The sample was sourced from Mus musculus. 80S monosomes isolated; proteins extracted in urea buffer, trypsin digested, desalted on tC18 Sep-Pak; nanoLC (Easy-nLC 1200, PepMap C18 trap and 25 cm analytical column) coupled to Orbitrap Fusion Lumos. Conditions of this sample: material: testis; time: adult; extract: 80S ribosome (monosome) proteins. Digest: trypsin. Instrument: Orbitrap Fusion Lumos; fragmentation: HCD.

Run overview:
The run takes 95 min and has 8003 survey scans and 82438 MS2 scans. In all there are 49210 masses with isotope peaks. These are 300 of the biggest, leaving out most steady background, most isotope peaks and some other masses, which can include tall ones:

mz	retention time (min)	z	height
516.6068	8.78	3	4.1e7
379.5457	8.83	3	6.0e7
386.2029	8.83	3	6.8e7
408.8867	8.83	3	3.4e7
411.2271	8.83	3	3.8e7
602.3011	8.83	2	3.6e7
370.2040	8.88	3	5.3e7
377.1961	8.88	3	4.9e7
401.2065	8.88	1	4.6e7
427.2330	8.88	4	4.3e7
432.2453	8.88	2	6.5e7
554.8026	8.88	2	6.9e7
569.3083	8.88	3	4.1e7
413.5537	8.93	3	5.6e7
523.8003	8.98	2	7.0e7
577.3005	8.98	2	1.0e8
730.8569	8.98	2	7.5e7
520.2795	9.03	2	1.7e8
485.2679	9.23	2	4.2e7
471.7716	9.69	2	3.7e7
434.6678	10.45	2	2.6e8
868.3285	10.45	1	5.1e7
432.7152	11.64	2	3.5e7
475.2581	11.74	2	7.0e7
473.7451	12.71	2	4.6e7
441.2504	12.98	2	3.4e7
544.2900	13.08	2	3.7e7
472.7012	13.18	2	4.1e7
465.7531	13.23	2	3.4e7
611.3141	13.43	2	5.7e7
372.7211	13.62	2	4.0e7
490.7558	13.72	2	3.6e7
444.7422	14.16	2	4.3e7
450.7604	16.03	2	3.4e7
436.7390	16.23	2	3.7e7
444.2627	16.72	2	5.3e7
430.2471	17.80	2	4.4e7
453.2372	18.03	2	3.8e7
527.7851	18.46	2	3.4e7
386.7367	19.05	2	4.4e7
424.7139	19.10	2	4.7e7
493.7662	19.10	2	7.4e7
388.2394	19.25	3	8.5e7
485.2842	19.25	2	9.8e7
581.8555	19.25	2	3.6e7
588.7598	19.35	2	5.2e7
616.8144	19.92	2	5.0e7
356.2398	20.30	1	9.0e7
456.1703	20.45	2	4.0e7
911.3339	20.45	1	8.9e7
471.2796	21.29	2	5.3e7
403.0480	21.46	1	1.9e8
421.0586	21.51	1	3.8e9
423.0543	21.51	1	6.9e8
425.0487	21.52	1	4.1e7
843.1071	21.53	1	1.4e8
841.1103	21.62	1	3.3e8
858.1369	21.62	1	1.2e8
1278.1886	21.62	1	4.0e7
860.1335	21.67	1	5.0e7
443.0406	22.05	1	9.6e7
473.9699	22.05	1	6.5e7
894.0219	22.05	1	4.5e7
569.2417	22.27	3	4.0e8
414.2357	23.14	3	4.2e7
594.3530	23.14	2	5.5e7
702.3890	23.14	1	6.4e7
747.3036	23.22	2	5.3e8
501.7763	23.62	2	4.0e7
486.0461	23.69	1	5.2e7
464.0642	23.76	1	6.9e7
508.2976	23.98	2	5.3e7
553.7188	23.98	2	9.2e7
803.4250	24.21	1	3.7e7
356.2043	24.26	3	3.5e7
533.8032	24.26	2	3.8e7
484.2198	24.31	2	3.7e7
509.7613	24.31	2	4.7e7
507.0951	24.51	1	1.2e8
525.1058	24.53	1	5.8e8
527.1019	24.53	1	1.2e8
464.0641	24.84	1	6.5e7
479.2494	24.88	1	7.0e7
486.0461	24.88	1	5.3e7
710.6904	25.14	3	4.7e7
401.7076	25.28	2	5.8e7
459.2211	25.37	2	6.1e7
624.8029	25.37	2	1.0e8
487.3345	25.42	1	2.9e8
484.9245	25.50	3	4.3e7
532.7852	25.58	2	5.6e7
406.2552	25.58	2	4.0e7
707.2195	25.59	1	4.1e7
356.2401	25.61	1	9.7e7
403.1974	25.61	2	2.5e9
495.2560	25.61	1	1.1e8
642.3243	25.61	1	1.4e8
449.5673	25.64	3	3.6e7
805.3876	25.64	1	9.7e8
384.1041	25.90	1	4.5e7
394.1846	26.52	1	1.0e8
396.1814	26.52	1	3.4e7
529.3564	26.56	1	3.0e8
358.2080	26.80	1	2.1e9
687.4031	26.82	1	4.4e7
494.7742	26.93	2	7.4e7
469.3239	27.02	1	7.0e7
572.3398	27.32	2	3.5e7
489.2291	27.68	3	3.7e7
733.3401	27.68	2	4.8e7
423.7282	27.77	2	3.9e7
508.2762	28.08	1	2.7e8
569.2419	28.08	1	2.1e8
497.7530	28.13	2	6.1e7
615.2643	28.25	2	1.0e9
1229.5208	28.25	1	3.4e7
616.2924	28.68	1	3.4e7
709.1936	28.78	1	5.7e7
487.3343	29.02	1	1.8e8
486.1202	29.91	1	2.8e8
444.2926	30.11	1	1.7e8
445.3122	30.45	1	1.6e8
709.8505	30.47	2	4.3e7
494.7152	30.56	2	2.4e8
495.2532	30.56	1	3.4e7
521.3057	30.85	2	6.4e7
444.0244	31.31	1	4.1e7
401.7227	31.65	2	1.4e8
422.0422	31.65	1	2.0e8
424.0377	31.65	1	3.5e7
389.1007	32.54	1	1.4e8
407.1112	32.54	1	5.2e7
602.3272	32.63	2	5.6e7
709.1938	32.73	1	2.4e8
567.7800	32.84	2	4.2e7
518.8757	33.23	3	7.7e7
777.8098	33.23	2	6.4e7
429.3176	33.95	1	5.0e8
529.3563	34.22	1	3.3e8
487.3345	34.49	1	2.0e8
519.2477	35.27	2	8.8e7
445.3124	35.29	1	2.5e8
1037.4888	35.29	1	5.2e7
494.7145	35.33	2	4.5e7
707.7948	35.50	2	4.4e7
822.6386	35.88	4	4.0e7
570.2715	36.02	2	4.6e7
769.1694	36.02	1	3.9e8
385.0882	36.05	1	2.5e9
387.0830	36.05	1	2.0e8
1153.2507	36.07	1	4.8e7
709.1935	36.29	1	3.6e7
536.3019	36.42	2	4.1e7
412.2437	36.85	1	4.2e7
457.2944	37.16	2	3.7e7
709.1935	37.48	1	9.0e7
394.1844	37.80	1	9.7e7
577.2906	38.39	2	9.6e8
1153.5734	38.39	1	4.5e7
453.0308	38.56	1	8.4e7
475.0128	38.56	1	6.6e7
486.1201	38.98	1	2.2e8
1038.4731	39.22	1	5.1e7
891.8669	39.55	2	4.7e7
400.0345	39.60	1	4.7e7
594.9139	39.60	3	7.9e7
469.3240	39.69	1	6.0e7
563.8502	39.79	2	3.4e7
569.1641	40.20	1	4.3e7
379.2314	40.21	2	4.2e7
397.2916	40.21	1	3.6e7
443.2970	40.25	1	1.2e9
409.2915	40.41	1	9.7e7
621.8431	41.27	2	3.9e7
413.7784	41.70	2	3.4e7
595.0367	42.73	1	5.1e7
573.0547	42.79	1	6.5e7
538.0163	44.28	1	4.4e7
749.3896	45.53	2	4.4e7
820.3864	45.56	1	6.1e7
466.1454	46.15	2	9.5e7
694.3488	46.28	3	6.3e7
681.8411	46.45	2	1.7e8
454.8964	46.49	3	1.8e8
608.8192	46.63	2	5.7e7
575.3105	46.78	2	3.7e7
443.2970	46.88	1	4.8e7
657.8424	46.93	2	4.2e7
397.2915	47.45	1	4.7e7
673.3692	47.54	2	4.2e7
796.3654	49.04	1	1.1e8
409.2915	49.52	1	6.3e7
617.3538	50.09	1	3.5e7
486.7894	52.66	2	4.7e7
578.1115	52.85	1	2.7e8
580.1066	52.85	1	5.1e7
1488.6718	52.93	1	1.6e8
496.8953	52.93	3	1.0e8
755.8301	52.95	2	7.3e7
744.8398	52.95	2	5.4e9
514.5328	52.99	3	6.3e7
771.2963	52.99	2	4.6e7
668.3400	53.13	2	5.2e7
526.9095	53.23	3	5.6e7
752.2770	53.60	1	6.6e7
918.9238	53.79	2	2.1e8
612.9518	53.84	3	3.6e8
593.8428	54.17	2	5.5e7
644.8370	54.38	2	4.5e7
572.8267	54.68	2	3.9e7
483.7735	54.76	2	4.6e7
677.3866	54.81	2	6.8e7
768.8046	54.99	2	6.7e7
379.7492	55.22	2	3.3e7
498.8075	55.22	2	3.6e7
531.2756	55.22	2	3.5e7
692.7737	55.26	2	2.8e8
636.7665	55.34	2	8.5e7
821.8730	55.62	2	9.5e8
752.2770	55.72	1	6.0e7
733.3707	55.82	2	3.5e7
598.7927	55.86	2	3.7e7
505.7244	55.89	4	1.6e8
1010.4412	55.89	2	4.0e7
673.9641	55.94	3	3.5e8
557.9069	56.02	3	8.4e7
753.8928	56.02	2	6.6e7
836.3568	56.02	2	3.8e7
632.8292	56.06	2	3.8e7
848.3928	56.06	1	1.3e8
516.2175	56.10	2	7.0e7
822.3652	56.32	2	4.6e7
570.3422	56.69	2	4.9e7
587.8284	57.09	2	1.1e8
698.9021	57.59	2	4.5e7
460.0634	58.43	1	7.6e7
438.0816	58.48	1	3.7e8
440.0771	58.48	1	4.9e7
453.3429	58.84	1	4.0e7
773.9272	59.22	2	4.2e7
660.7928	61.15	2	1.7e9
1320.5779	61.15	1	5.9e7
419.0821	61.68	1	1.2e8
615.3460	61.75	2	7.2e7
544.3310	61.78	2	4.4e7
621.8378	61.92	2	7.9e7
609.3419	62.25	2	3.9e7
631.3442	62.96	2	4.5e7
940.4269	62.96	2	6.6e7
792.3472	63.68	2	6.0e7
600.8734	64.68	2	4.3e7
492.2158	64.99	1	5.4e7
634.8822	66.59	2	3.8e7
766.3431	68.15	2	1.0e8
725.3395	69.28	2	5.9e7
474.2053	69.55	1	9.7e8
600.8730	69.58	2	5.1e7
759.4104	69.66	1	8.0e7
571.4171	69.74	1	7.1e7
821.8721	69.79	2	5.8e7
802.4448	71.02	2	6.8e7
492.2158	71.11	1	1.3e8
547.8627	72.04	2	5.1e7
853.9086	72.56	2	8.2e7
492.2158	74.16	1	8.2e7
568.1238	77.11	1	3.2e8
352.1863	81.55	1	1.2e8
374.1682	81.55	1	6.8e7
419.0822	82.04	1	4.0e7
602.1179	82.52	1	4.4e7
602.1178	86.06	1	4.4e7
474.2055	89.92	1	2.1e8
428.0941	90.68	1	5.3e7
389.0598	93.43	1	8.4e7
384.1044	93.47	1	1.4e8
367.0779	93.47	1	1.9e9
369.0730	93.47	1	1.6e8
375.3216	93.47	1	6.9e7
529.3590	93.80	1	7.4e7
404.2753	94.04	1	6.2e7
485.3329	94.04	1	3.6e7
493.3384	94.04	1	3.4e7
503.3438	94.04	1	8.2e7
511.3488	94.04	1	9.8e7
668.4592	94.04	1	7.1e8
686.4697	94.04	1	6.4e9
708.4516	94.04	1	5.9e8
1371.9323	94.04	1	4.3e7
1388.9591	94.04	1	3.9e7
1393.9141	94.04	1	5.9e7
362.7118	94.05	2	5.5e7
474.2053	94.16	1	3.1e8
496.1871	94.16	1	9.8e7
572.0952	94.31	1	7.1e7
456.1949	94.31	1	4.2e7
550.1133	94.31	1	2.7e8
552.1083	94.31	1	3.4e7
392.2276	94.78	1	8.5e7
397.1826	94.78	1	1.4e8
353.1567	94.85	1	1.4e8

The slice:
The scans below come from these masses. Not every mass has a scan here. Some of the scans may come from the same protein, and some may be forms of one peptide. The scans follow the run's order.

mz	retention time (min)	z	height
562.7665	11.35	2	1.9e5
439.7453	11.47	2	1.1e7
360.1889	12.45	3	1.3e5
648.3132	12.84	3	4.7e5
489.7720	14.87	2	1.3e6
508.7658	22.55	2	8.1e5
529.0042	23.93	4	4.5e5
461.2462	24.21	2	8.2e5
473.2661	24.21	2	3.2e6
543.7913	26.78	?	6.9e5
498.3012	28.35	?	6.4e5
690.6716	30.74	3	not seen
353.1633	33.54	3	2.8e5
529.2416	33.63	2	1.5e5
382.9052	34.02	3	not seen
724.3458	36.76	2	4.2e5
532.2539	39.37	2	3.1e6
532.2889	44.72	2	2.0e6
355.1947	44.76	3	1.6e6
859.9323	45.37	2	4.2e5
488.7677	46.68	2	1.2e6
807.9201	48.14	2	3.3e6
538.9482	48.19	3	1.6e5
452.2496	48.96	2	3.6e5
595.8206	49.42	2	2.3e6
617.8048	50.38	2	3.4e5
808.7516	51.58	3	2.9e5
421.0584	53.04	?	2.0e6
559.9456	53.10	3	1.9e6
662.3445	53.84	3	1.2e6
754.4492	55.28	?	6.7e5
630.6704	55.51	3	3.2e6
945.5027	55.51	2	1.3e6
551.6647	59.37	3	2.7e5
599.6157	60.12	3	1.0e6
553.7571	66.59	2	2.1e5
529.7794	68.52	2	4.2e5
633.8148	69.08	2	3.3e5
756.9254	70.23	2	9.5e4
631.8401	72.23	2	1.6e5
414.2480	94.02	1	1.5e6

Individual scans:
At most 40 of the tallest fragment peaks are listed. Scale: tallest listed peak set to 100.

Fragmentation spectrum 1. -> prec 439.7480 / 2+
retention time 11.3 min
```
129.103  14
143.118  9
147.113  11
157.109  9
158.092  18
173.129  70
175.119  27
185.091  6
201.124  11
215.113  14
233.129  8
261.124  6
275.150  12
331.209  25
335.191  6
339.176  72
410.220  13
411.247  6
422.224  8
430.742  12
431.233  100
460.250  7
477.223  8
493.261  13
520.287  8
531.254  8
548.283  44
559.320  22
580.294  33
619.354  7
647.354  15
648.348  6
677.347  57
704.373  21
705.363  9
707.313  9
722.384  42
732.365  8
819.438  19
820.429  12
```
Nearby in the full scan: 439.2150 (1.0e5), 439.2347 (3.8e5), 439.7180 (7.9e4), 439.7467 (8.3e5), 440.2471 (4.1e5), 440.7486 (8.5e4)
Fragment assignments:
ion	m/z
y1+ +R	175.119
y3+ +VG	331.209
y4+ +E	460.250
y5+ +V	559.320
y6+ +Y	722.384
b4+	548.283
b5+ +V	647.354
b6+ +G	704.373
y1-H2O+	157.109
y1-NH3+	158.092
y2-NH3+	215.113
y6-NH3+	705.363
b4-NH3+	531.254
a4+	520.287
a5+	619.354
precursor-H2O++	430.742
precursor-NH3++	431.233
ID: RYVEVGR (fairly confident)
Protein: Large ribosomal subunit protein eL14 (Rpl14, Q9CR57)

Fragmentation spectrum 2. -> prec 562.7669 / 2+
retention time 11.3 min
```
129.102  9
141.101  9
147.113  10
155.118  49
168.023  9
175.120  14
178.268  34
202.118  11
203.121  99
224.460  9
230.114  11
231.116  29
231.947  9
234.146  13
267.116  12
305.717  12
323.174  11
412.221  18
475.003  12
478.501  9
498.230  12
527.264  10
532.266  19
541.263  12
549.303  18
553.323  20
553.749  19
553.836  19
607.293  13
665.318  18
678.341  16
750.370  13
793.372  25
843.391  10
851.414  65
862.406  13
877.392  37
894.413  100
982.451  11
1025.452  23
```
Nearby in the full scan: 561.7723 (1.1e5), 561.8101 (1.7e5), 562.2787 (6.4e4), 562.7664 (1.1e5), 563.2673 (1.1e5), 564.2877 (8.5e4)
Fragment assignments:
ion	m/z
y1+ +K	147.113
y2+ +S	234.146
y5+ +SGK[Carbamyl]	549.303
y6+ +E	678.341
y7+ +D	793.372
y8+ +T	894.413
y9+ +M	1025.452
b2+ +VM	231.116
y1-H2O+	129.102
y5-NH3+	532.266
y8-NH3+	877.392
a2+	203.121
ID: VMTDESGK[Carbamyl]SK (fairly confident)
Protein: Polyadenylate-binding protein 1 (Pabpc1, P29341)

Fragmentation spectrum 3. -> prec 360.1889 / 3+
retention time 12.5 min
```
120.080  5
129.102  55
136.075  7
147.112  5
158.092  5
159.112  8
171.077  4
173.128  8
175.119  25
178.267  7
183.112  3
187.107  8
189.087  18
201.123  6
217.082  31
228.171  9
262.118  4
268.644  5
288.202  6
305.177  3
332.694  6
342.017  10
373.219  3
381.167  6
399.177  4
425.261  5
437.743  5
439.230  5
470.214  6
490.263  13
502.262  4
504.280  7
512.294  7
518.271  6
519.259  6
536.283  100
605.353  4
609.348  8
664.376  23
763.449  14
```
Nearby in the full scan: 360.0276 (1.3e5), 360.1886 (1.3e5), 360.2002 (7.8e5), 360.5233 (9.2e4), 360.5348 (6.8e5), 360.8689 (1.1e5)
Fragment assignments:
ion	m/z
y1+ +R	175.119
y2+ +I	288.202
y3+ +H	425.261
y4+ +S	512.294
y5+ +P	609.348
y5++	305.177
b3+ +HFN	399.177
b4+ +A	470.214
y1-NH3+	158.092
b3-H2O+	381.167
immonium F	120.080
ID: HFNAPSHIR (confident)
Protein: Large ribosomal subunit protein uL24 (Rpl26, P61255)

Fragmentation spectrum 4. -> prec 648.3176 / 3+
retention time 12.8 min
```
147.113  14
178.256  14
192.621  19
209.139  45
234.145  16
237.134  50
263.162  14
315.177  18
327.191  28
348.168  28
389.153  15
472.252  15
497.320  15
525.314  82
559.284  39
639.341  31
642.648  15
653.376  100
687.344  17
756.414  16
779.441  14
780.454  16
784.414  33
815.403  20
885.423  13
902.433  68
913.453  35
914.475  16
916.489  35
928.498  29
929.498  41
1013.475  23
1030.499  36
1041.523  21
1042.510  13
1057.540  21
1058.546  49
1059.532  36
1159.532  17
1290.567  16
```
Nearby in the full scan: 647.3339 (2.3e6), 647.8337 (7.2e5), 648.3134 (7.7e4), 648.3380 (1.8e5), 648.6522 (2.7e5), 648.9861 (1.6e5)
Fragment assignments:
ion	m/z
y1+ +K	147.113
y2+ +S	234.145
y4+ +TH	472.252
y5+ +S	559.284
y6+ +Q	687.344
y7+ +Q	815.403
y8+ +S	902.433
y9+ +Q	1030.499
y10+ +E	1159.532
y11+ +M	1290.567
b3+ +RGT	315.177
b5+ +PI	525.314
b5++	263.162
b6+ +Q	653.376
b6++	327.191
b7+ +M	784.414
b8+ +E	913.453
b9+ +Q	1041.523
y9-NH3+	1013.475
a5+	497.320
precursor-NH3+++	642.648
ID: RGTPIQMEQSQQSTHSK (confident)
Protein: Predicted gene, 50092 (Gm50092, A0A3Q4EGK1)

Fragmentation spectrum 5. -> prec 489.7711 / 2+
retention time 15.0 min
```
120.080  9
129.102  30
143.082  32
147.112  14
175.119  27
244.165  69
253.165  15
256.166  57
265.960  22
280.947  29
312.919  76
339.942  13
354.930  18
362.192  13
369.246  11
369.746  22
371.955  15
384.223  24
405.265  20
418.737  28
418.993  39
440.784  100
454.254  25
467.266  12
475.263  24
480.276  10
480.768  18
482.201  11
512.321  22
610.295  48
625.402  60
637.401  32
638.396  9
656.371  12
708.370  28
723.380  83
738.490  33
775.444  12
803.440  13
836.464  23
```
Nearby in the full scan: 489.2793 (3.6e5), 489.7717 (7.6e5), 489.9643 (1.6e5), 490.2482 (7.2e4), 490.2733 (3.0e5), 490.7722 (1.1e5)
Fragment assignments:
ion	m/z
y1+ +K	147.112
y2+ +P	244.165
y4+ +AS[Phospho]	482.201
y5+ +K	610.295
y6+ +L	723.380
y6++	362.192
y7+ +I	836.464
y7++	418.737
y8++ +A	454.254
b2+ +AA	143.082
b3+ +I	256.166
b4+ +L	369.246
y1-H2O+	129.102
y4-H3PO4+	384.223
y5-H3PO4+	512.321
y6-H3PO4+	625.402
y7-H3PO4+	738.490
y7-H3PO4++	369.746
y8-H3PO4++	405.265
b7-H3PO4+	637.401
precursor-H3PO4++	440.784
precursor-H2O++	480.768
ID: AAILKAS[Phospho]PK (confident)
Protein: Large ribosomal subunit protein eL14 (Rpl14, Q9CR57)

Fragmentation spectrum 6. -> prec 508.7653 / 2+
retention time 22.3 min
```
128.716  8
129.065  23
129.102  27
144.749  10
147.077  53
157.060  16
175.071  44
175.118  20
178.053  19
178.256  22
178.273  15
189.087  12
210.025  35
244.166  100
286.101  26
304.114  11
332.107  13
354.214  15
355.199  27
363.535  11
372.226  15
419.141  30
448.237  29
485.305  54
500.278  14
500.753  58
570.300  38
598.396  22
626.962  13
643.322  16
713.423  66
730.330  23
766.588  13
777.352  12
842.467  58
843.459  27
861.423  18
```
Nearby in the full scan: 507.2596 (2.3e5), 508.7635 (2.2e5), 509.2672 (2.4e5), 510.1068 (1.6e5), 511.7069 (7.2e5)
Fragment assignments:
ion	m/z
y2+ +PK	244.166
y3+ +Q	372.226
y4+ +I	485.305
y5+ +I	598.396
y6+ +D	713.423
y7+ +E	842.467
b2+ +SS	175.071
b3+ +E	304.114
b4+ +D	419.141
y1-H2O+	129.102
y3-H2O+	354.214
y3-NH3+	355.199
b2-H2O+	157.060
b3-H2O+	286.101
a2+	147.077
internal-SED	332.107
ID: SSEDIIQPK (confident)
Protein: Thioredoxin domain-containing protein 2 (Txndc2, Q6P902)

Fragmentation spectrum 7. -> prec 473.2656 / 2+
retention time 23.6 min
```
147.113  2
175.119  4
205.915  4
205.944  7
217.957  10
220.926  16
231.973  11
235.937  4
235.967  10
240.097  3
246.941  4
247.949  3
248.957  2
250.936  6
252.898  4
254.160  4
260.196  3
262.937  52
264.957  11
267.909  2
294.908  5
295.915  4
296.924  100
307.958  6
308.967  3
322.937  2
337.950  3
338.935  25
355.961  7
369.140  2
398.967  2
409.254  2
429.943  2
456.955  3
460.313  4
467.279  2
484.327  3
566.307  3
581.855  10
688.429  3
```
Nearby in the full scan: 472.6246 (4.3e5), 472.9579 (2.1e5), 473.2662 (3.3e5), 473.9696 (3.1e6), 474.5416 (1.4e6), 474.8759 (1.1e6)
Fragment assignments:
ion	m/z
y1+ +K	147.113
y2+ +L	260.196
y4+ +TV	460.313
y6+ +EV	688.429
b2-H2O+	240.097
b3-H2O+	369.140
ID: EQEVTVLK (doubtful) / EQEVSILK (doubtful)
Protein: Myosin-11 (Myh11, O08638), if the peptide is right

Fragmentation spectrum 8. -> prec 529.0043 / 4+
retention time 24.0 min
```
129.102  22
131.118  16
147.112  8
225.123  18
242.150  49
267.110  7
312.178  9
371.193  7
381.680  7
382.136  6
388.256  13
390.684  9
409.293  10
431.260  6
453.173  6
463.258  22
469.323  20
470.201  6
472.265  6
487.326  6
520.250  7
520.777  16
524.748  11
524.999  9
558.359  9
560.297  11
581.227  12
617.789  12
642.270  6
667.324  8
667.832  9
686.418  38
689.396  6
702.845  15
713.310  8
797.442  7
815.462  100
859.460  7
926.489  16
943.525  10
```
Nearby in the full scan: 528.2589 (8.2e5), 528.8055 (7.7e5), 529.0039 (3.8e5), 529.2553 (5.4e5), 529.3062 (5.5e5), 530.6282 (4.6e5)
Fragment assignments:
ion	m/z
y1+ +K	147.112
y4+ +LNG	431.260
y5+ +E	560.297
y8+ +NGK	859.460
y11++ +DEM	617.789
y12++ +V	667.324
y13++ +A	702.845
b2+ +HE	267.110
b3+ +D	382.136
b4+ +A	453.173
b5+ +Q	581.227
b7++ +KA	390.684
b13++	713.310
y1-H2O+	129.102
b7-H2O++	381.680
precursor-NH3++++	524.748
precursor-NH3++++ iso1	524.999
y12++ iso1	667.832
ID: HEDAQKAVDEMNGKELNGK (confident)
Protein: Polyadenylate-binding protein 1 (Pabpc1, P29341)
Further peaks fit a co-eluting peptide: IQEGAAVLQK [z=2] - b2+ 242.150, b3+ 371.193, y3+ 388.256, y4+ 487.326, y5+ 558.359, y7+ 686.418, y8+ 815.462, y9+ 943.525

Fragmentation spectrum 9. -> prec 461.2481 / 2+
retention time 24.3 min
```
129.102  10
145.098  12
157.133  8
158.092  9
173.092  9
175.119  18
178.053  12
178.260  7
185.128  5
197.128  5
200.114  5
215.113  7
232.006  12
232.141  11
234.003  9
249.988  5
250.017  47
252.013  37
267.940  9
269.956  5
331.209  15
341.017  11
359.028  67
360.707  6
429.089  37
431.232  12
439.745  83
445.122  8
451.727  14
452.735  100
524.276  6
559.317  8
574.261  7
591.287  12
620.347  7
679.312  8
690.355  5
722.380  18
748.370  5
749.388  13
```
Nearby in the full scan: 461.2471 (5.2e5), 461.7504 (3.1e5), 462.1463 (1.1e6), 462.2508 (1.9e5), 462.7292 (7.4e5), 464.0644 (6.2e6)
Against scan 1, this peptide measures about 43.00 Da heavier. Recurring here: scan 1's y1+, y3+, y5+ and y6+. Shifted by that mass: scan 1's b4+ to 591.287, b5+ to 690.355.
Fragment assignments:
ion	m/z
y1+ +R	175.119
y2+ +G	232.141
y3+ +V	331.209
y5+ +VE	559.317
y6+ +Y	722.380
b1+ +[Carbamyl]-R	200.114
b4+ +YVE	591.287
b5+ +V	690.355
y1-NH3+	158.092
y2-NH3+	215.113
b4-NH3+	574.261
precursor-NH3++	452.735
ID: [Carbamyl]-RYVEVGR (fairly confident)
Protein: Large ribosomal subunit protein eL14 (Rpl14, Q9CR57)

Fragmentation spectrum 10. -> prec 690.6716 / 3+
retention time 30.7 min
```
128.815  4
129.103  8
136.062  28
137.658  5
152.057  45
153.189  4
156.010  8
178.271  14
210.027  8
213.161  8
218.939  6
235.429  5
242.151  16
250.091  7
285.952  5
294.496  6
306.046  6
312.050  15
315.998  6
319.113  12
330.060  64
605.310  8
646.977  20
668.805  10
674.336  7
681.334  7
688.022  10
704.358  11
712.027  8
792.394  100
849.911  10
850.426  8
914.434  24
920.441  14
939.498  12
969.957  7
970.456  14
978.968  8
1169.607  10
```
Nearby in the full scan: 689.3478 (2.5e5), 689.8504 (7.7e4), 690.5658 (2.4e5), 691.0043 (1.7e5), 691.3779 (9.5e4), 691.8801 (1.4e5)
Fragment assignments:
ion	m/z
y10++	605.310
y13++ +PNY	792.394
y14++ +D	849.911
y15++ +E	914.434
b2+ +LQ	242.151
y16-NH3++	969.957
y16-NH3++ iso1	970.456
ID: LQEDPNYSPQRFPNAHR with an M+1 precursor (fairly confident)
Protein: Large proline-rich protein BAG6 (Bag6, Q9Z1R2)

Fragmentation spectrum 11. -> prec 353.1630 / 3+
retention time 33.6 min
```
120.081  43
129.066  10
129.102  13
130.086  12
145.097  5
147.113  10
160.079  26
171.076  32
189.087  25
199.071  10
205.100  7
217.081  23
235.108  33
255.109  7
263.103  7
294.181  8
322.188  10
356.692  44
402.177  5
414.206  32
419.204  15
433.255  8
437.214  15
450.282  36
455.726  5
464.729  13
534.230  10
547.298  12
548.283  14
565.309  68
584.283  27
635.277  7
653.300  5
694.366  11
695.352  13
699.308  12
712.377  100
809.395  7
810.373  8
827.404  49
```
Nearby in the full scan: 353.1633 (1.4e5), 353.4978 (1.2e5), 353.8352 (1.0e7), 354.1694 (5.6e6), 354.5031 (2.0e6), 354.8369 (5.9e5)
Fragment assignments:
ion	m/z
y1+ +K	147.113
y2+ +F	294.181
y3+ +R	450.282
y4+ +D	565.309
y5+ +F	712.377
y5++	356.692
y6+ +D	827.404
y6++	414.206
y7++ +T[Dehydrated]	455.726
y1-H2O+	129.102
y1-NH3+	130.086
y3-NH3+	433.255
y4-H2O+	547.298
y4-NH3+	548.283
y5-H2O+	694.366
y5-NH3+	695.352
y6-H2O+	809.395
y6-NH3+	810.373
internal-T[Dehydrated]D-CO	171.076
internal-T[Dehydrated]D	199.071
internal-DF-CO	235.108
internal-DF	263.103
internal-FDR	419.204
internal-DFDR	534.230
immonium F	120.081
ID: M[Oxidation]T[Dehydrated]DFDRFK (fairly confident)
Protein: Large ribosomal subunit protein eL14 (Rpl14, Q9CR57)

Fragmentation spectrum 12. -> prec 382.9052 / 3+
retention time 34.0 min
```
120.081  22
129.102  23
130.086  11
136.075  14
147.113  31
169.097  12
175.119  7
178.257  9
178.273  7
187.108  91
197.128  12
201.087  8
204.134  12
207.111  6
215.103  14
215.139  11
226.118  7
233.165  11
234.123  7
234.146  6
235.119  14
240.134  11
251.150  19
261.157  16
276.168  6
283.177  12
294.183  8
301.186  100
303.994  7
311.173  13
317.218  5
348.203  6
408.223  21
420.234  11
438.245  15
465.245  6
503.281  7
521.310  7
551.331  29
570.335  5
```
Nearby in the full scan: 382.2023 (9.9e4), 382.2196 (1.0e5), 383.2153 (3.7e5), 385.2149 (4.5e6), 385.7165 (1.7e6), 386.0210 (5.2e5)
Fragment assignments:
ion	m/z
y1+ +K	147.113
y2+ +G	204.134
y3+ +P	301.186
y4+ +H	438.245
y5+ +L	551.331
y5++	276.168
y1-H2O+	129.102
y1-NH3+	130.086
y2-NH3+	187.108
y3-H2O+	283.177
y4-H2O+	420.234
internal-HP	235.119
internal-LH	251.150
internal-LHP	348.203
ID: QVVIGVLHPGK (fairly confident)
Protein: a variant or close relative of Small ribosomal subunit protein eS24 (Rps24, P62849)

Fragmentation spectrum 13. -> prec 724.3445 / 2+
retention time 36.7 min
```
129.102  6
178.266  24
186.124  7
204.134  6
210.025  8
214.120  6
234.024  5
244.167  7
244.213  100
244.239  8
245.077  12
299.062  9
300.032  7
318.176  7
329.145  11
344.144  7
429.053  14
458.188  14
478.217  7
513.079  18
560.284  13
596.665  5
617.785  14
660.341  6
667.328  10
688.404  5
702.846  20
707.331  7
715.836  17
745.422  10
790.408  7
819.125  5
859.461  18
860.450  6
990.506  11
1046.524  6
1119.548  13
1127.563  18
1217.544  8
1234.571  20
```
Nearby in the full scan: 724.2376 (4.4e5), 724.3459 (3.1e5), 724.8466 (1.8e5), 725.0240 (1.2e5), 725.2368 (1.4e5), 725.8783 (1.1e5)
Compared with scan 8, the neutral mass is about 665.31 Da lighter. Recurring here: that scan's y8+, y11++ and y12++.
Fragment assignments:
ion	m/z
y2+ +GK	204.134
y3+ +N	318.176
y6+ +KEL	688.404
y7+ +G	745.422
y8+ +N	859.461
y9+ +M	990.506
y10+ +E	1119.548
y10++	560.284
y11+ +D	1234.571
y11++	617.785
y12++ +V	667.328
b2+ +[Carbamyl]-AV	214.120
b3+ +D	329.145
b4+ +E	458.188
y1-H2O+	129.102
y11-NH3+	1217.544
a2+	186.124
precursor-NH3++	715.836
internal-VDE	344.144
ID: [Carbamyl]-AVDEMNGKELNGK (fairly confident)
Protein: Polyadenylate-binding protein 1 (Pabpc1, P29341)

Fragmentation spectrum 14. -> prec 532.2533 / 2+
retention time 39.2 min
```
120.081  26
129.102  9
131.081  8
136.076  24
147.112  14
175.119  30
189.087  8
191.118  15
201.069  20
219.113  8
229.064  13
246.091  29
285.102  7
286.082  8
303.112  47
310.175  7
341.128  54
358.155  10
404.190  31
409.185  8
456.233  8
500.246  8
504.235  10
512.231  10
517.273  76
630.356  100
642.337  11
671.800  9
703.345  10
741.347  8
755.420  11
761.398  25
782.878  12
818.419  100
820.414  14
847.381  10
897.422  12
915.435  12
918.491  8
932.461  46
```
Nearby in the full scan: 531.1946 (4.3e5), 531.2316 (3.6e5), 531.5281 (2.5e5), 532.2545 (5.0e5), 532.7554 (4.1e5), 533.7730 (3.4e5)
Fragment assignments:
ion	m/z
y1+ +R	175.119
y3+ +ND	404.190
y4+ +L	517.273
y5+ +L	630.356
y6+ +M	761.398
y7+ +G	818.419
y8+ +N	932.461
b2+ +MN	246.091
b3+ +G	303.112
y4-NH3+	500.246
y8-NH3+	915.435
b2-NH3+	229.064
b3-H2O+	285.102
b3-NH3+	286.082
ID: MNGMLLNDR (confident)
Protein: Polyadenylate-binding protein 1 (Pabpc1, P29341) (or a close relative)

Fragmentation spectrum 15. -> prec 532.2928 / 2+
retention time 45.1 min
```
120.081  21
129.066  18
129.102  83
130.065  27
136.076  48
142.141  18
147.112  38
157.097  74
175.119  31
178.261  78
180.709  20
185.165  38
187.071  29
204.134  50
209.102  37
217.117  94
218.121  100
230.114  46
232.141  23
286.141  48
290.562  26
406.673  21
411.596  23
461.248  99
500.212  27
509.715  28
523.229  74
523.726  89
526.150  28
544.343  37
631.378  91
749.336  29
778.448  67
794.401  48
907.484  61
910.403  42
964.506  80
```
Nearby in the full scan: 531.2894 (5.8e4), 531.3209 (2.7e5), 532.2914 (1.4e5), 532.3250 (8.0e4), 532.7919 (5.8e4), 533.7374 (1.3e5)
Fragment assignments:
ion	m/z
y1+ +K	147.112
y2+ +G	204.134
y6+	544.343
y7+ +S	631.378
y8+ +F	778.448
y9+ +E	907.484
y10+ +G	964.506
b2+ +VG	157.097
b3+ +E	286.141
a2+	129.102
immonium F	120.081
ID: VGEFSGALVGK (confident)
Protein: Thioredoxin domain-containing protein 2 (Txndc2, Q6P902)

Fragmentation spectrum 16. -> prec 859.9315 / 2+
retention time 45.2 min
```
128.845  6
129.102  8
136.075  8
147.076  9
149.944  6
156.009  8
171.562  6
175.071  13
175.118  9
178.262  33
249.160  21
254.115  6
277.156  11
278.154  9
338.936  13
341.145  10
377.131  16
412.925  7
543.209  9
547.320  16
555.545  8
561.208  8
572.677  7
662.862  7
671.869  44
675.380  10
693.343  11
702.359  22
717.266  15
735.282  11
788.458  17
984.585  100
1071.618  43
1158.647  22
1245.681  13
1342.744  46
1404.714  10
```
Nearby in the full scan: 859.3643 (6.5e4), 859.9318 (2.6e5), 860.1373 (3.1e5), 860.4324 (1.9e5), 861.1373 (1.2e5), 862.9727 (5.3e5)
Fragment assignments:
ion	m/z
y1+ +R	175.118
y5+	547.320
y6+ +Q	675.380
y7+ +L	788.458
y9+ +PV	984.585
y10+ +S	1071.618
y11+ +S	1158.647
y12+ +S	1245.681
y13+ +P	1342.744
y13++	671.869
b2+ +SS	175.071
b4+ +SD	377.131
b6+ +PS	561.208
b8+ +SS	735.282
y13-H2O++	662.862
b6-H2O+	543.209
b8-H2O+	717.266
a2+	147.076
ID: SSSDPSSSPVLQTSLAR (confident)
Protein: Importin-4 (Ipo4, Q8VI75)

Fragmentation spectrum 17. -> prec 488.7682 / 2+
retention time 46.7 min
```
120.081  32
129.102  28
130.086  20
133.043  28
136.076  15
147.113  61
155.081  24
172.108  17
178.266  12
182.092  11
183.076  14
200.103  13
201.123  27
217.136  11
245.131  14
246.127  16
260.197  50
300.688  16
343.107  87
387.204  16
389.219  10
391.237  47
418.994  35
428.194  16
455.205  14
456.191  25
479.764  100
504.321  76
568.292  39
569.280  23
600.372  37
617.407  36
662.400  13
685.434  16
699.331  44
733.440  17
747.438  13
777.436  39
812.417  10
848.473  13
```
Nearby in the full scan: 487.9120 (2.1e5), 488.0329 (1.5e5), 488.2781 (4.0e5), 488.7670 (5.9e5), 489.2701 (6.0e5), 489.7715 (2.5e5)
Fragment assignments:
ion	m/z
y1+ +K	147.113
y2+ +I	260.197
y3+ +M	391.237
y4+ +L	504.321
y5+ +I	617.407
y6+ +C[Carbamidomethyl]	777.436
y6++	389.219
y7+ +A	848.473
b2+ +QA	200.103
y1-H2O+	129.102
y1-NH3+	130.086
b2-H2O+	182.092
b2-NH3+	183.076
b3-NH3+	343.107
b4-H2O+	455.205
b4-NH3+	456.191
b5-H2O+	568.292
b5-NH3+	569.280
b6-H2O+	699.331
b7-H2O+	812.417
a2+	172.108
precursor-H2O++	479.764
internal-LM-CO	217.136
internal-LM	245.131
internal-C[Carbamidomethyl]IL	387.204
immonium C(cam)	133.043
ID: QAC[Carbamidomethyl]ILMIK (confident)
Protein: Myosin-11 (Myh11, O08638)

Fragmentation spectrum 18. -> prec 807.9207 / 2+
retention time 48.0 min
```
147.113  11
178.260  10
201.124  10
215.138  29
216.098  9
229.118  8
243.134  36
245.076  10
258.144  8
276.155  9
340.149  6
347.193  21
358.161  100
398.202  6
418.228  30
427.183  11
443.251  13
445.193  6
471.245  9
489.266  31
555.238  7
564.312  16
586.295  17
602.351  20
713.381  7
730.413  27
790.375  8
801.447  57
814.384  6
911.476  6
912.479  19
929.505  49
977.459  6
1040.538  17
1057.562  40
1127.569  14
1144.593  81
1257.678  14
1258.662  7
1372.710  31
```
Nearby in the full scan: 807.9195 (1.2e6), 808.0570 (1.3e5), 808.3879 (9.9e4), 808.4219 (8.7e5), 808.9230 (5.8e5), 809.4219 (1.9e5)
Fragment assignments:
ion	m/z
y1+ +K	147.113
y2+ +E	276.155
y3+ +A	347.193
y4+ +A	418.228
y5+ +A	489.266
y6+ +L	602.351
y7+ +Q	730.413
y8+ +A	801.447
y9+ +Q	929.505
y10+ +Q	1057.562
y11+ +S	1144.593
y12+ +L	1257.678
y13+ +D	1372.710
b2+ +IE	243.134
b3+ +D	358.161
b4+ +L	471.245
y2-H2O+	258.144
y7-NH3+	713.381
y9-NH3+	912.479
y10-NH3+	1040.538
y11-NH3+	1127.569
b3-H2O+	340.149
a2+	215.138
a4+	443.251
internal-LS	201.124
internal-SQ	216.098
internal-DL	229.118
internal-ED	245.076
internal-EDLS	445.193
ID: IEDLSQQAQLAAAEK (confident)
Protein: Nascent polypeptide-associated complex subunit alpha (Naca, Q60817)

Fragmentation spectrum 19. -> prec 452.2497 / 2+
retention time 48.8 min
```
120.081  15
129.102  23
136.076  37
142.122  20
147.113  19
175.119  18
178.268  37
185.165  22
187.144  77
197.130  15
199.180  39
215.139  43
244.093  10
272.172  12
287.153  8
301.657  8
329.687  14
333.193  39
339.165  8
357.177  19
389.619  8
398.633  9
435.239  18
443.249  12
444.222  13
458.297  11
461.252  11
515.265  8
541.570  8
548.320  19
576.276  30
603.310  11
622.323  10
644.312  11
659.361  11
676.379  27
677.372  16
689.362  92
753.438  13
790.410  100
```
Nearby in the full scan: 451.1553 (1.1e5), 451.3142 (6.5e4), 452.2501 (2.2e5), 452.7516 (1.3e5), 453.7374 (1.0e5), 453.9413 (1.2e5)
Fragment assignments:
ion	m/z
y1+ +K	147.113
y2+ +W	333.193
y3+ +Q	461.252
y4+ +D	576.276
y5+ +L	689.362
y6+ +T	790.410
b2+ +IT	215.139
b4+ +LD	443.249
y1-H2O+	129.102
y3-NH3+	444.222
b2-H2O+	197.130
a2+	187.144
internal-DQ	244.093
internal-LDQ	357.177
ID: ITLDQWK (confident)
Protein: Centrin-4 (Cetn4, Q8K4K1)

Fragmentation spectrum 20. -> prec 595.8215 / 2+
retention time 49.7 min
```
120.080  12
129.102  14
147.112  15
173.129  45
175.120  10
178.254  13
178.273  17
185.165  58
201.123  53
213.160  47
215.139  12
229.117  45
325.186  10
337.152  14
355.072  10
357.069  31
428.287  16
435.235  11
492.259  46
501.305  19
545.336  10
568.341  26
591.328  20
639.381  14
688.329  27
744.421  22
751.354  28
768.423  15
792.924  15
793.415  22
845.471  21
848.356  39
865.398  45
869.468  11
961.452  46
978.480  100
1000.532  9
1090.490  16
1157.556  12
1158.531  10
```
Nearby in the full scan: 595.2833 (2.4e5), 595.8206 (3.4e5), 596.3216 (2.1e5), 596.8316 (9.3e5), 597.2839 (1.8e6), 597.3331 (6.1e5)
Fragment assignments:
ion	m/z
y1+ +R	175.120
y3+ +PY	435.235
y4+ +G	492.259
y5+ +V	591.328
y6+ +C[Carbamidomethyl]	751.354
y7+ +N	865.398
y8+ +L	978.480
b2+ +LV	213.160
y8-NH3+	961.452
a2+	185.165
ID: LVLNC[Carbamidomethyl]VGPYR (confident)
Protein: Saccharopine dehydrogenase-like oxidoreductase (Sccpdh, Q8R127)

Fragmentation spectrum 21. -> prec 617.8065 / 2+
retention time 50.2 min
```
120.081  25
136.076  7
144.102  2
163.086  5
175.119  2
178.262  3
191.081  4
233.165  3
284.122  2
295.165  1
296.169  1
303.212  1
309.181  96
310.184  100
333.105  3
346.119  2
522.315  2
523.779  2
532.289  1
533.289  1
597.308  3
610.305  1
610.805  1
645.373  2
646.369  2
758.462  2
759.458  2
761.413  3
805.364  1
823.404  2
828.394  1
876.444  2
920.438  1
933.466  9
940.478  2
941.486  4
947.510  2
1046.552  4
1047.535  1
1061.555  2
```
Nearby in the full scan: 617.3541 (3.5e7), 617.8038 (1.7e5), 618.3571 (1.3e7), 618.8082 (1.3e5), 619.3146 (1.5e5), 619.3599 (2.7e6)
Fragment assignments:
ion	m/z
y2+ +RK	303.212
y4+ +ND	532.289
y5+ +L	645.373
y6+ +L	758.462
b3+ +[Carbamyl]-MNG	346.119
ID: [Carbamyl]-MNGMLLNDRK (tentative)
Protein: Polyadenylate-binding protein 1 (Pabpc1, P29341) (or a close relative), if the peptide is right

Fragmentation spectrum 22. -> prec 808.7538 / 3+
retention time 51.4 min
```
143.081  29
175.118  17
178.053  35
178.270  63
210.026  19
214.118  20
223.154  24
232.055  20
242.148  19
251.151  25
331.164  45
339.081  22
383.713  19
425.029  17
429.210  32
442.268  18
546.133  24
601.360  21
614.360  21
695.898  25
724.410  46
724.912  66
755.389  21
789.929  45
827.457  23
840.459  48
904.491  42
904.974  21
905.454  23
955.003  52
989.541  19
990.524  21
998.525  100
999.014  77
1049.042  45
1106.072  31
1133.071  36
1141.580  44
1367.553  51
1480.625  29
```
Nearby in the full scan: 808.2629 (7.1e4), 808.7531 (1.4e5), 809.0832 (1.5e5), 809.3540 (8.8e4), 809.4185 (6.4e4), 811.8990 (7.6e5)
Fragment assignments:
ion	m/z
y1+ +R	175.118
y6+	614.360
y9+ +AAA	827.457
y15++	695.898
y16++ +G	724.410
y17++ +M	789.929
y18++ +T	840.459
y19++ +Q	904.491
y20++ +T	955.003
y21++ +S	998.525
y22++ +T	1049.042
y23++ +N	1106.072
y24++ +A	1141.580
b1+ +[Carbamyl]-V	143.081
b2+ +A	214.118
b4+ +NT	429.210
y24-NH3++	1133.071
y16++ iso1	724.912
ID: [Carbamyl]-VANTSTQTMGPRPAAAAAAATPAVR (tentative)
Protein: Polyadenylate-binding protein 1 (Pabpc1, P29341), if the peptide is right

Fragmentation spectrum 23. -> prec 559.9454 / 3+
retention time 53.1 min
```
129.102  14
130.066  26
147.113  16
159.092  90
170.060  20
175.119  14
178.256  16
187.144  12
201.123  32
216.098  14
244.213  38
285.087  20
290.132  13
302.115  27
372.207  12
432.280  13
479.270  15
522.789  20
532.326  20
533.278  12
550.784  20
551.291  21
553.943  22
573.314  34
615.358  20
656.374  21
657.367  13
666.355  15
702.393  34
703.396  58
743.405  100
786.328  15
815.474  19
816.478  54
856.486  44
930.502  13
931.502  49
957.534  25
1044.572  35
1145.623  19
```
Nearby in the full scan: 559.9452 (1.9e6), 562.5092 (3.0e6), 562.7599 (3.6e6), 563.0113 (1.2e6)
Fragment assignments:
ion	m/z
y1+ +K	147.113
y4+ +LAT	432.280
y6+ +SH	656.374
y7+ +S	743.405
y7++	372.207
y8+ +I	856.486
y9+ +T	957.534
y9++	479.270
y10+ +S	1044.572
y10++	522.789
y11+ +T	1145.623
y11++	573.314
y12++ +W	666.355
b2+ +QS	216.098
y1-H2O+	129.102
precursor-H2O+++	553.943
internal-IS	201.123
internal-TST	290.132
immonium W	159.092
ID: QSMWTSTISSHLATK (confident)
Protein: Dihydropteridine reductase (Qdpr, Q8BVI4)
Further peaks fit a co-eluting peptide: WDLSAQQIR [z=2] - y1+ 175.119, b2+ 302.115, y5+ 615.358, y6+ 702.393, y7+ 815.474, y8+ 930.502

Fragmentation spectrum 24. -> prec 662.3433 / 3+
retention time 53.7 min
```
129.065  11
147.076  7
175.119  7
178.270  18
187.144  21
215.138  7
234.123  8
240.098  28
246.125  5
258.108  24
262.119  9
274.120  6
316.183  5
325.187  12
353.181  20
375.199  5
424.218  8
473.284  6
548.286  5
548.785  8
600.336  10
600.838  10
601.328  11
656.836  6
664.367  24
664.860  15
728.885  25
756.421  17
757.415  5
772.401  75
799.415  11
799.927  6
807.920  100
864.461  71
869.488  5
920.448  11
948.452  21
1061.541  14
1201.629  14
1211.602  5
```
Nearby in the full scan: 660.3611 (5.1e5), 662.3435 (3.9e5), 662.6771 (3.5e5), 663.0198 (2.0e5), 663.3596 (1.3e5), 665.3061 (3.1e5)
Fragment assignments:
ion	m/z
y1+ +R	175.119
y5+	473.284
y7+ +PW	756.421
y11++	600.336
y12++ +Q	664.367
y13++ +E	728.885
y14++ +S	772.401
y15++ +A	807.920
y16++ +I	864.461
b2+ +EQ	258.108
b2-H2O+	240.098
b3-H2O+	353.181
b4-H2O+	424.218
b11-H2O+	1211.602
internal-AG	129.065
y11++ iso1	600.838
ID: EQIASEQSSRLPWAVAGR (confident)
Protein: Saccharopine dehydrogenase-like oxidoreductase (Sccpdh, Q8R127)

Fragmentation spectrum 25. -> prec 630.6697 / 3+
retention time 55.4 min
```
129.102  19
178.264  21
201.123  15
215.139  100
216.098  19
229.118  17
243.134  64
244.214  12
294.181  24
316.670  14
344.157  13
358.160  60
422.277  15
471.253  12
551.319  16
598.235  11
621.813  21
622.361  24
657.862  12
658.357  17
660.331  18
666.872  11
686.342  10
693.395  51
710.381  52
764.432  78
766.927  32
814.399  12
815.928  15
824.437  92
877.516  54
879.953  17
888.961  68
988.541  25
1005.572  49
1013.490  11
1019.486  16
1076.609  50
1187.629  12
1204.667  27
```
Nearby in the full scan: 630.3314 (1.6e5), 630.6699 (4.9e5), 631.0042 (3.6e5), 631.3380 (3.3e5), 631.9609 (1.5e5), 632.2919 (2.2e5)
Compared with scan 18, the neutral mass is about 275.16 Da heavier. Recurring here: scan 18's b2+, b3+ and b4+. Moved by the same mass: that scan's y1+ to 422.277 (y3+ here), y2+ to 551.319 (y4+ here), y3+ to 622.361 (y5+ here), y4+ to 693.395 (y6+ here), y5+ to 764.432 (y7+ here).
Fragment assignments:
ion	m/z
y2+ +FK	294.181
y3+ +K	422.277
y4+ +E	551.319
y5+ +A	622.361
y6+ +A	693.395
y7+ +A	764.432
y8+ +L	877.516
y9+ +Q	1005.572
y10+ +A	1076.609
y11+ +Q	1204.667
y12++ +Q	666.872
y13++ +S	710.381
y14++ +L	766.927
y15++ +D	824.437
y16++ +E	888.961
b2+ +IE	243.134
b3+ +D	358.160
b4+ +L	471.253
b6+ +SQ	686.342
b7+ +Q	814.399
b9+ +AQ	1013.490
y1-H2O+	129.102
y9-NH3+	988.541
y11-NH3+	1187.629
y12-H2O++	657.862
y12-NH3++	658.357
y15-NH3++	815.928
y16-H2O++	879.953
a2+	215.139
internal-LS	201.123
internal-SQ	216.098
internal-DL	229.118
internal-SQQ	344.157
ID: IEDLSQQAQLAAAEKFK (confident)
Protein: Nascent polypeptide-associated complex subunit alpha (Naca, Q60817)

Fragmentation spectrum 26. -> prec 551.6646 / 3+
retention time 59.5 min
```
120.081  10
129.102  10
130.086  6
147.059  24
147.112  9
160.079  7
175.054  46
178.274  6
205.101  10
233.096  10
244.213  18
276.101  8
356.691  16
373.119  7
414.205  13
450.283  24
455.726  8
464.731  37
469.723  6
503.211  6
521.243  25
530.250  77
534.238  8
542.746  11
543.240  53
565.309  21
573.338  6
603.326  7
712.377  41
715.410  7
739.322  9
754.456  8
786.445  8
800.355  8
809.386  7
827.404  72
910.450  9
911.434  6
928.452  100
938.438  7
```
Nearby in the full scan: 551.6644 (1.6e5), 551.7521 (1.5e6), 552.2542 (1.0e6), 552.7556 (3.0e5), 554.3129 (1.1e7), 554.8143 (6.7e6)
Fragment assignments:
ion	m/z
y1+ +K	147.112
y7+	573.338
y9+ +AA	715.410
y10+ +A	786.445
b8+	754.456
y1-H2O+	129.102
y1-NH3+	130.086
ID: K[Carbamyl]AAVAKAAIAAAAAAAAAK (doubtful)
Protein: Large ribosomal subunit protein eL14 (Rpl14, Q9CR57), if the peptide is right

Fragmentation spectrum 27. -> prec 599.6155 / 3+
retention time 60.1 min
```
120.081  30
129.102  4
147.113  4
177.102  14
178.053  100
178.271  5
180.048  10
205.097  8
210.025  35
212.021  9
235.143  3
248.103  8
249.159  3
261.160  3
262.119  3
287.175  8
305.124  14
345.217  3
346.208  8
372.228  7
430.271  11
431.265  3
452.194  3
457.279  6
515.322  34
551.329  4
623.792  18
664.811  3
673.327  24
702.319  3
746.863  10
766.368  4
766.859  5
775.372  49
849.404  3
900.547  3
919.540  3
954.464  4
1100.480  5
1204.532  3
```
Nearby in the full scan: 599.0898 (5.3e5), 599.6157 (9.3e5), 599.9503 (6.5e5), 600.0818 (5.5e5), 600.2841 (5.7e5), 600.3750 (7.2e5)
Fragment assignments:
ion	m/z
y1+ +K	147.113
y3+ +AQ	346.208
y10++	623.792
y11++ +V	673.327
y12++ +F	746.863
y13++ +G	775.372
b2+ +[Carbamyl]-GF	248.103
b3+ +G	305.124
b4+ +F	452.194
y1-H2O+	129.102
y11-NH3++	664.811
y13-H2O++	766.368
y13-NH3++	766.859
immonium F	120.081
ID: [Carbamyl]-GFGFVSFERHEDAQK (doubtful)
Protein: Polyadenylate-binding protein 1 (Pabpc1, P29341), if the peptide is right

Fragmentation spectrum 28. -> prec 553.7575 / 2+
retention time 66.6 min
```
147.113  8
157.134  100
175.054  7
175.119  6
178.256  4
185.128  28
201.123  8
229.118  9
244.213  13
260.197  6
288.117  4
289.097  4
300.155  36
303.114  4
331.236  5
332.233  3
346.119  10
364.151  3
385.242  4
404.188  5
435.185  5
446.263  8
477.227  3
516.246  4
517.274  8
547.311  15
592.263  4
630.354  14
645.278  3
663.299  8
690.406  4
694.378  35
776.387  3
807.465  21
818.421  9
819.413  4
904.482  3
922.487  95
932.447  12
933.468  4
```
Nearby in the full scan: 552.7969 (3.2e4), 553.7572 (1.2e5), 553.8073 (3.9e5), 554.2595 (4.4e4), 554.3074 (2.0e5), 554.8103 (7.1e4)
Fragment assignments:
ion	m/z
y1+ +R	175.119
y3+ +ND	404.188
y4+ +L	517.274
y5+ +L	630.354
y7+ +GM	818.421
b1+ +[Carbamyl]-M	175.054
b2+ +N	289.097
b3+ +G	346.119
ID: [Carbamyl]-MNGMLLNDR (tentative)
Protein: Polyadenylate-binding protein 1 (Pabpc1, P29341) (or a close relative), if the peptide is right

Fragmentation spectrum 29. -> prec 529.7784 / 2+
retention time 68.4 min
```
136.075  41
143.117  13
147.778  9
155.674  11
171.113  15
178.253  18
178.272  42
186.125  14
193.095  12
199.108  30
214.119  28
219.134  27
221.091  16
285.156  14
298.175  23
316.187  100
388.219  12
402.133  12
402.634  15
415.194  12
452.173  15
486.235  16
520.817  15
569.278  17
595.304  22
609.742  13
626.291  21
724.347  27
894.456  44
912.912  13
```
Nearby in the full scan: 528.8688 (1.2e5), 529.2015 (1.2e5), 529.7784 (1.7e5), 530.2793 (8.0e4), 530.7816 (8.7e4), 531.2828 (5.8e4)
Fragment assignments:
ion	m/z
y2+ +TV	219.134
y3+ +P	316.187
b2+ +[Carbamyl]-AV	214.119
b4+ +NS	415.194
b5+ +A	486.235
y3-H2O+	298.175
b7-H2O+	626.291
a2+	186.125
ID: [Carbamyl]-AVNSATGVPTV (leaning)
Protein: Polyadenylate-binding protein 1 (Pabpc1, P29341), if the peptide is right

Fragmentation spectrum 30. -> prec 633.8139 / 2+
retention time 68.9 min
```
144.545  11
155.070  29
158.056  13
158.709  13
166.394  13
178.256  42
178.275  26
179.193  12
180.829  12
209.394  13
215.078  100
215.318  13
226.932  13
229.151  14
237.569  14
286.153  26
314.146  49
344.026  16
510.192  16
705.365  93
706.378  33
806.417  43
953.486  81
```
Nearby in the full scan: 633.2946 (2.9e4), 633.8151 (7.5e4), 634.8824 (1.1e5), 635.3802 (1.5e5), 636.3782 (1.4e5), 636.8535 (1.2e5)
Fragment assignments:
ion	m/z
y7+	705.365
y8+ +T	806.417
y9+ +F	953.486
b2+ +[Carbamyl]-GG	158.056
b3+ +G	215.078
b4+ +V	314.146
a4+	286.153
ID: [Carbamyl]-GGGVFTPGAAFSR (tentative)
Protein: Saccharopine dehydrogenase-like oxidoreductase (Sccpdh, Q8R127), if the peptide is right

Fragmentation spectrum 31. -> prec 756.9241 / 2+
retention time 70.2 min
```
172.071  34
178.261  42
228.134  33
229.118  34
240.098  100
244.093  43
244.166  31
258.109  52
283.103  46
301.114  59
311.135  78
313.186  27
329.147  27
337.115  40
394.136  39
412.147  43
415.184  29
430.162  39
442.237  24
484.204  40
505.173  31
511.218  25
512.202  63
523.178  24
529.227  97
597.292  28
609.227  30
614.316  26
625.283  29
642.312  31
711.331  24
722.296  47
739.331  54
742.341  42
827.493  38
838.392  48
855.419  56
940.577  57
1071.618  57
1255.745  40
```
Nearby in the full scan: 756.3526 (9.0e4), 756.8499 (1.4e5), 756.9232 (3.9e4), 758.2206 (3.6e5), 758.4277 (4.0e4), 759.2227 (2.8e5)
Fragment assignments:
ion	m/z
y2+ +PK	244.166
y8+	827.493
y9+ +I	940.577
y10+ +M	1071.618
y12+ +AL	1255.745
b2+ +EQ	258.109
b3+ +A	329.147
b4+ +L	442.237
b2-H2O+	240.098
b3-H2O+	311.135
internal-QAL	313.186
ID: EQALMIQTLGLAPK (fairly confident)
Protein: Adenylate kinase 8 (Ak8, Q32M07)

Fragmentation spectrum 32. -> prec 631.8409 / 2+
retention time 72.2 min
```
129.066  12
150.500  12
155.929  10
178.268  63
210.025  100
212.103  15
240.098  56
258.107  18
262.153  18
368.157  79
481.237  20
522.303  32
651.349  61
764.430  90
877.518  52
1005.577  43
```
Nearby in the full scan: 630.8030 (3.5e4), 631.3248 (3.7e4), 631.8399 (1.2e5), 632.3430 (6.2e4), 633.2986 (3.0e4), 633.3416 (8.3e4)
Fragment assignments:
ion	m/z
y2+ +SR	262.153
y4+ +FL	522.303
y5+ +E	651.349
y6+ +L	764.430
y7+ +L	877.518
y8+ +Q	1005.577
b2+ +EQ	258.107
b2-H2O+	240.098
b3-H2O+	368.157
b4-H2O+	481.237
ID: EQQLLEFLSR (confident)
Protein: Tetratricopeptide repeat protein 5 (Ttc5, Q99LG4)

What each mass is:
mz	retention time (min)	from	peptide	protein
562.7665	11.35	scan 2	VMTDESGK[Carbamyl]SK	Pabpc1
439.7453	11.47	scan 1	RYVEVGR	Rpl14
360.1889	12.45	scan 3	HFNAPSHIR	Rpl26
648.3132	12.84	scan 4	RGTPIQMEQSQQSTHSK	Predicted gene, 50092 (A0A3Q4EGK1)
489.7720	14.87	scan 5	AAILKAS[Phospho]PK	Rpl14
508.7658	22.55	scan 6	SSEDIIQPK	Txndc2
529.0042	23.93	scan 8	HEDAQKAVDEMNGKELNGK	Pabpc1
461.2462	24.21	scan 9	[Carbamyl]-RYVEVGR	Rpl14
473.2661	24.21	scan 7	EQEVTVLK (only a guess)	Myh11, if the peptide is right
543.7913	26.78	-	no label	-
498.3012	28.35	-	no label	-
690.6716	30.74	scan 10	LQEDPNYSPQRFPNAHR with an M+1 precursor	Bag6
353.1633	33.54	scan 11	M[Oxidation]T[Dehydrated]DFDRFK	Rpl14
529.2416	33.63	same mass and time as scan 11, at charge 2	M[Oxidation]T[Dehydrated]DFDRFK	Rpl14
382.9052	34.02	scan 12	QVVIGVLHPGK	a variant or close relative of Rps24
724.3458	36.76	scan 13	[Carbamyl]-AVDEMNGKELNGK	Pabpc1
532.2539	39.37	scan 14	MNGMLLNDR	Pabpc1 (or a close relative)
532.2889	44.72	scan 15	VGEFSGALVGK	Txndc2
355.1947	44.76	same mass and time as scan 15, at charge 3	VGEFSGALVGK	Txndc2
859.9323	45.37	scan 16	SSSDPSSSPVLQTSLAR	Ipo4
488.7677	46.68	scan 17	QAC[Carbamidomethyl]ILMIK	Myh11
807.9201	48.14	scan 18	IEDLSQQAQLAAAEK	Naca
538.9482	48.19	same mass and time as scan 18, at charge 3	IEDLSQQAQLAAAEK	Naca
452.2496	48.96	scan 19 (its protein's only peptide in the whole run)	ITLDQWK	Cetn4 (rests on one peptide)
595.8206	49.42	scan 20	LVLNC[Carbamidomethyl]VGPYR	Sccpdh
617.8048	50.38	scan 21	[Carbamyl]-MNGMLLNDRK (only a guess)	Pabpc1 (or a close relative), if the peptide is right
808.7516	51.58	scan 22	[Carbamyl]-VANTSTQTMGPRPAAAAAAATPAVR (uncertain)	Pabpc1, if the peptide is right
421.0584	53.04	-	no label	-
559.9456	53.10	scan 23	QSMWTSTISSHLATK	Qdpr
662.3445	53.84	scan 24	EQIASEQSSRLPWAVAGR	Sccpdh
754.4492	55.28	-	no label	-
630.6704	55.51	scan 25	IEDLSQQAQLAAAEKFK	Naca
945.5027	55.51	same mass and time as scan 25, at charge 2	IEDLSQQAQLAAAEKFK	Naca
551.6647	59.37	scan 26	K[Carbamyl]AAVAKAAIAAAAAAAAAK (only a guess)	Rpl14, if the peptide is right
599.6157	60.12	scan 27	[Carbamyl]-GFGFVSFERHEDAQK (only a guess)	Pabpc1, if the peptide is right
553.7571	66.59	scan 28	[Carbamyl]-MNGMLLNDR (only a guess)	Pabpc1 (or a close relative), if the peptide is right
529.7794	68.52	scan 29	[Carbamyl]-AVNSATGVPTV (uncertain)	Pabpc1, if the peptide is right
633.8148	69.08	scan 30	[Carbamyl]-GGGVFTPGAAFSR (only a guess)	Sccpdh, if the peptide is right
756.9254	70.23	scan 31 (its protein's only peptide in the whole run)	EQALMIQTLGLAPK	Ak8 (rests on one peptide)
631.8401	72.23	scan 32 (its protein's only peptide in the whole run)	EQQLLEFLSR	Ttc5 (rests on one peptide)
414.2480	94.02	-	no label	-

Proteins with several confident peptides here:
- Scans 1, 5, 9 and 11: 3 peptides of Large ribosomal subunit protein eL14 (Rpl14, Q9CR57). These scans cover residues 5-11, 104-111 and 133-141 of its 217 residues. Scan 26 may belong here too.
- Scans 2, 8, 13 and 14: 4 peptides of Polyadenylate-binding protein 1 (Pabpc1, P29341). These scans cover residues 158-166, 222-231 and 241-259 of its 636 residues. 1 of the peptides could also come from a close relative. Scans 21, 22, 27, 28 and 29 may belong here too.
- Scans 6 and 15: 2 peptides of Thioredoxin domain-containing protein 2 (Txndc2, Q6P902). These scans cover residues 146-154 and 496-506 of its 515 residues.
- Scans 18 and 25: 2 peptides of Nascent polypeptide-associated complex subunit alpha (Naca, Q60817). These scans cover residues 128-144 of its 215 residues.
- Scans 20 and 24: 2 peptides of Saccharopine dehydrogenase-like oxidoreductase (Sccpdh, Q8R127). These scans cover residues 30-47 and 94-103 of its 429 residues. Scan 30 may belong here too.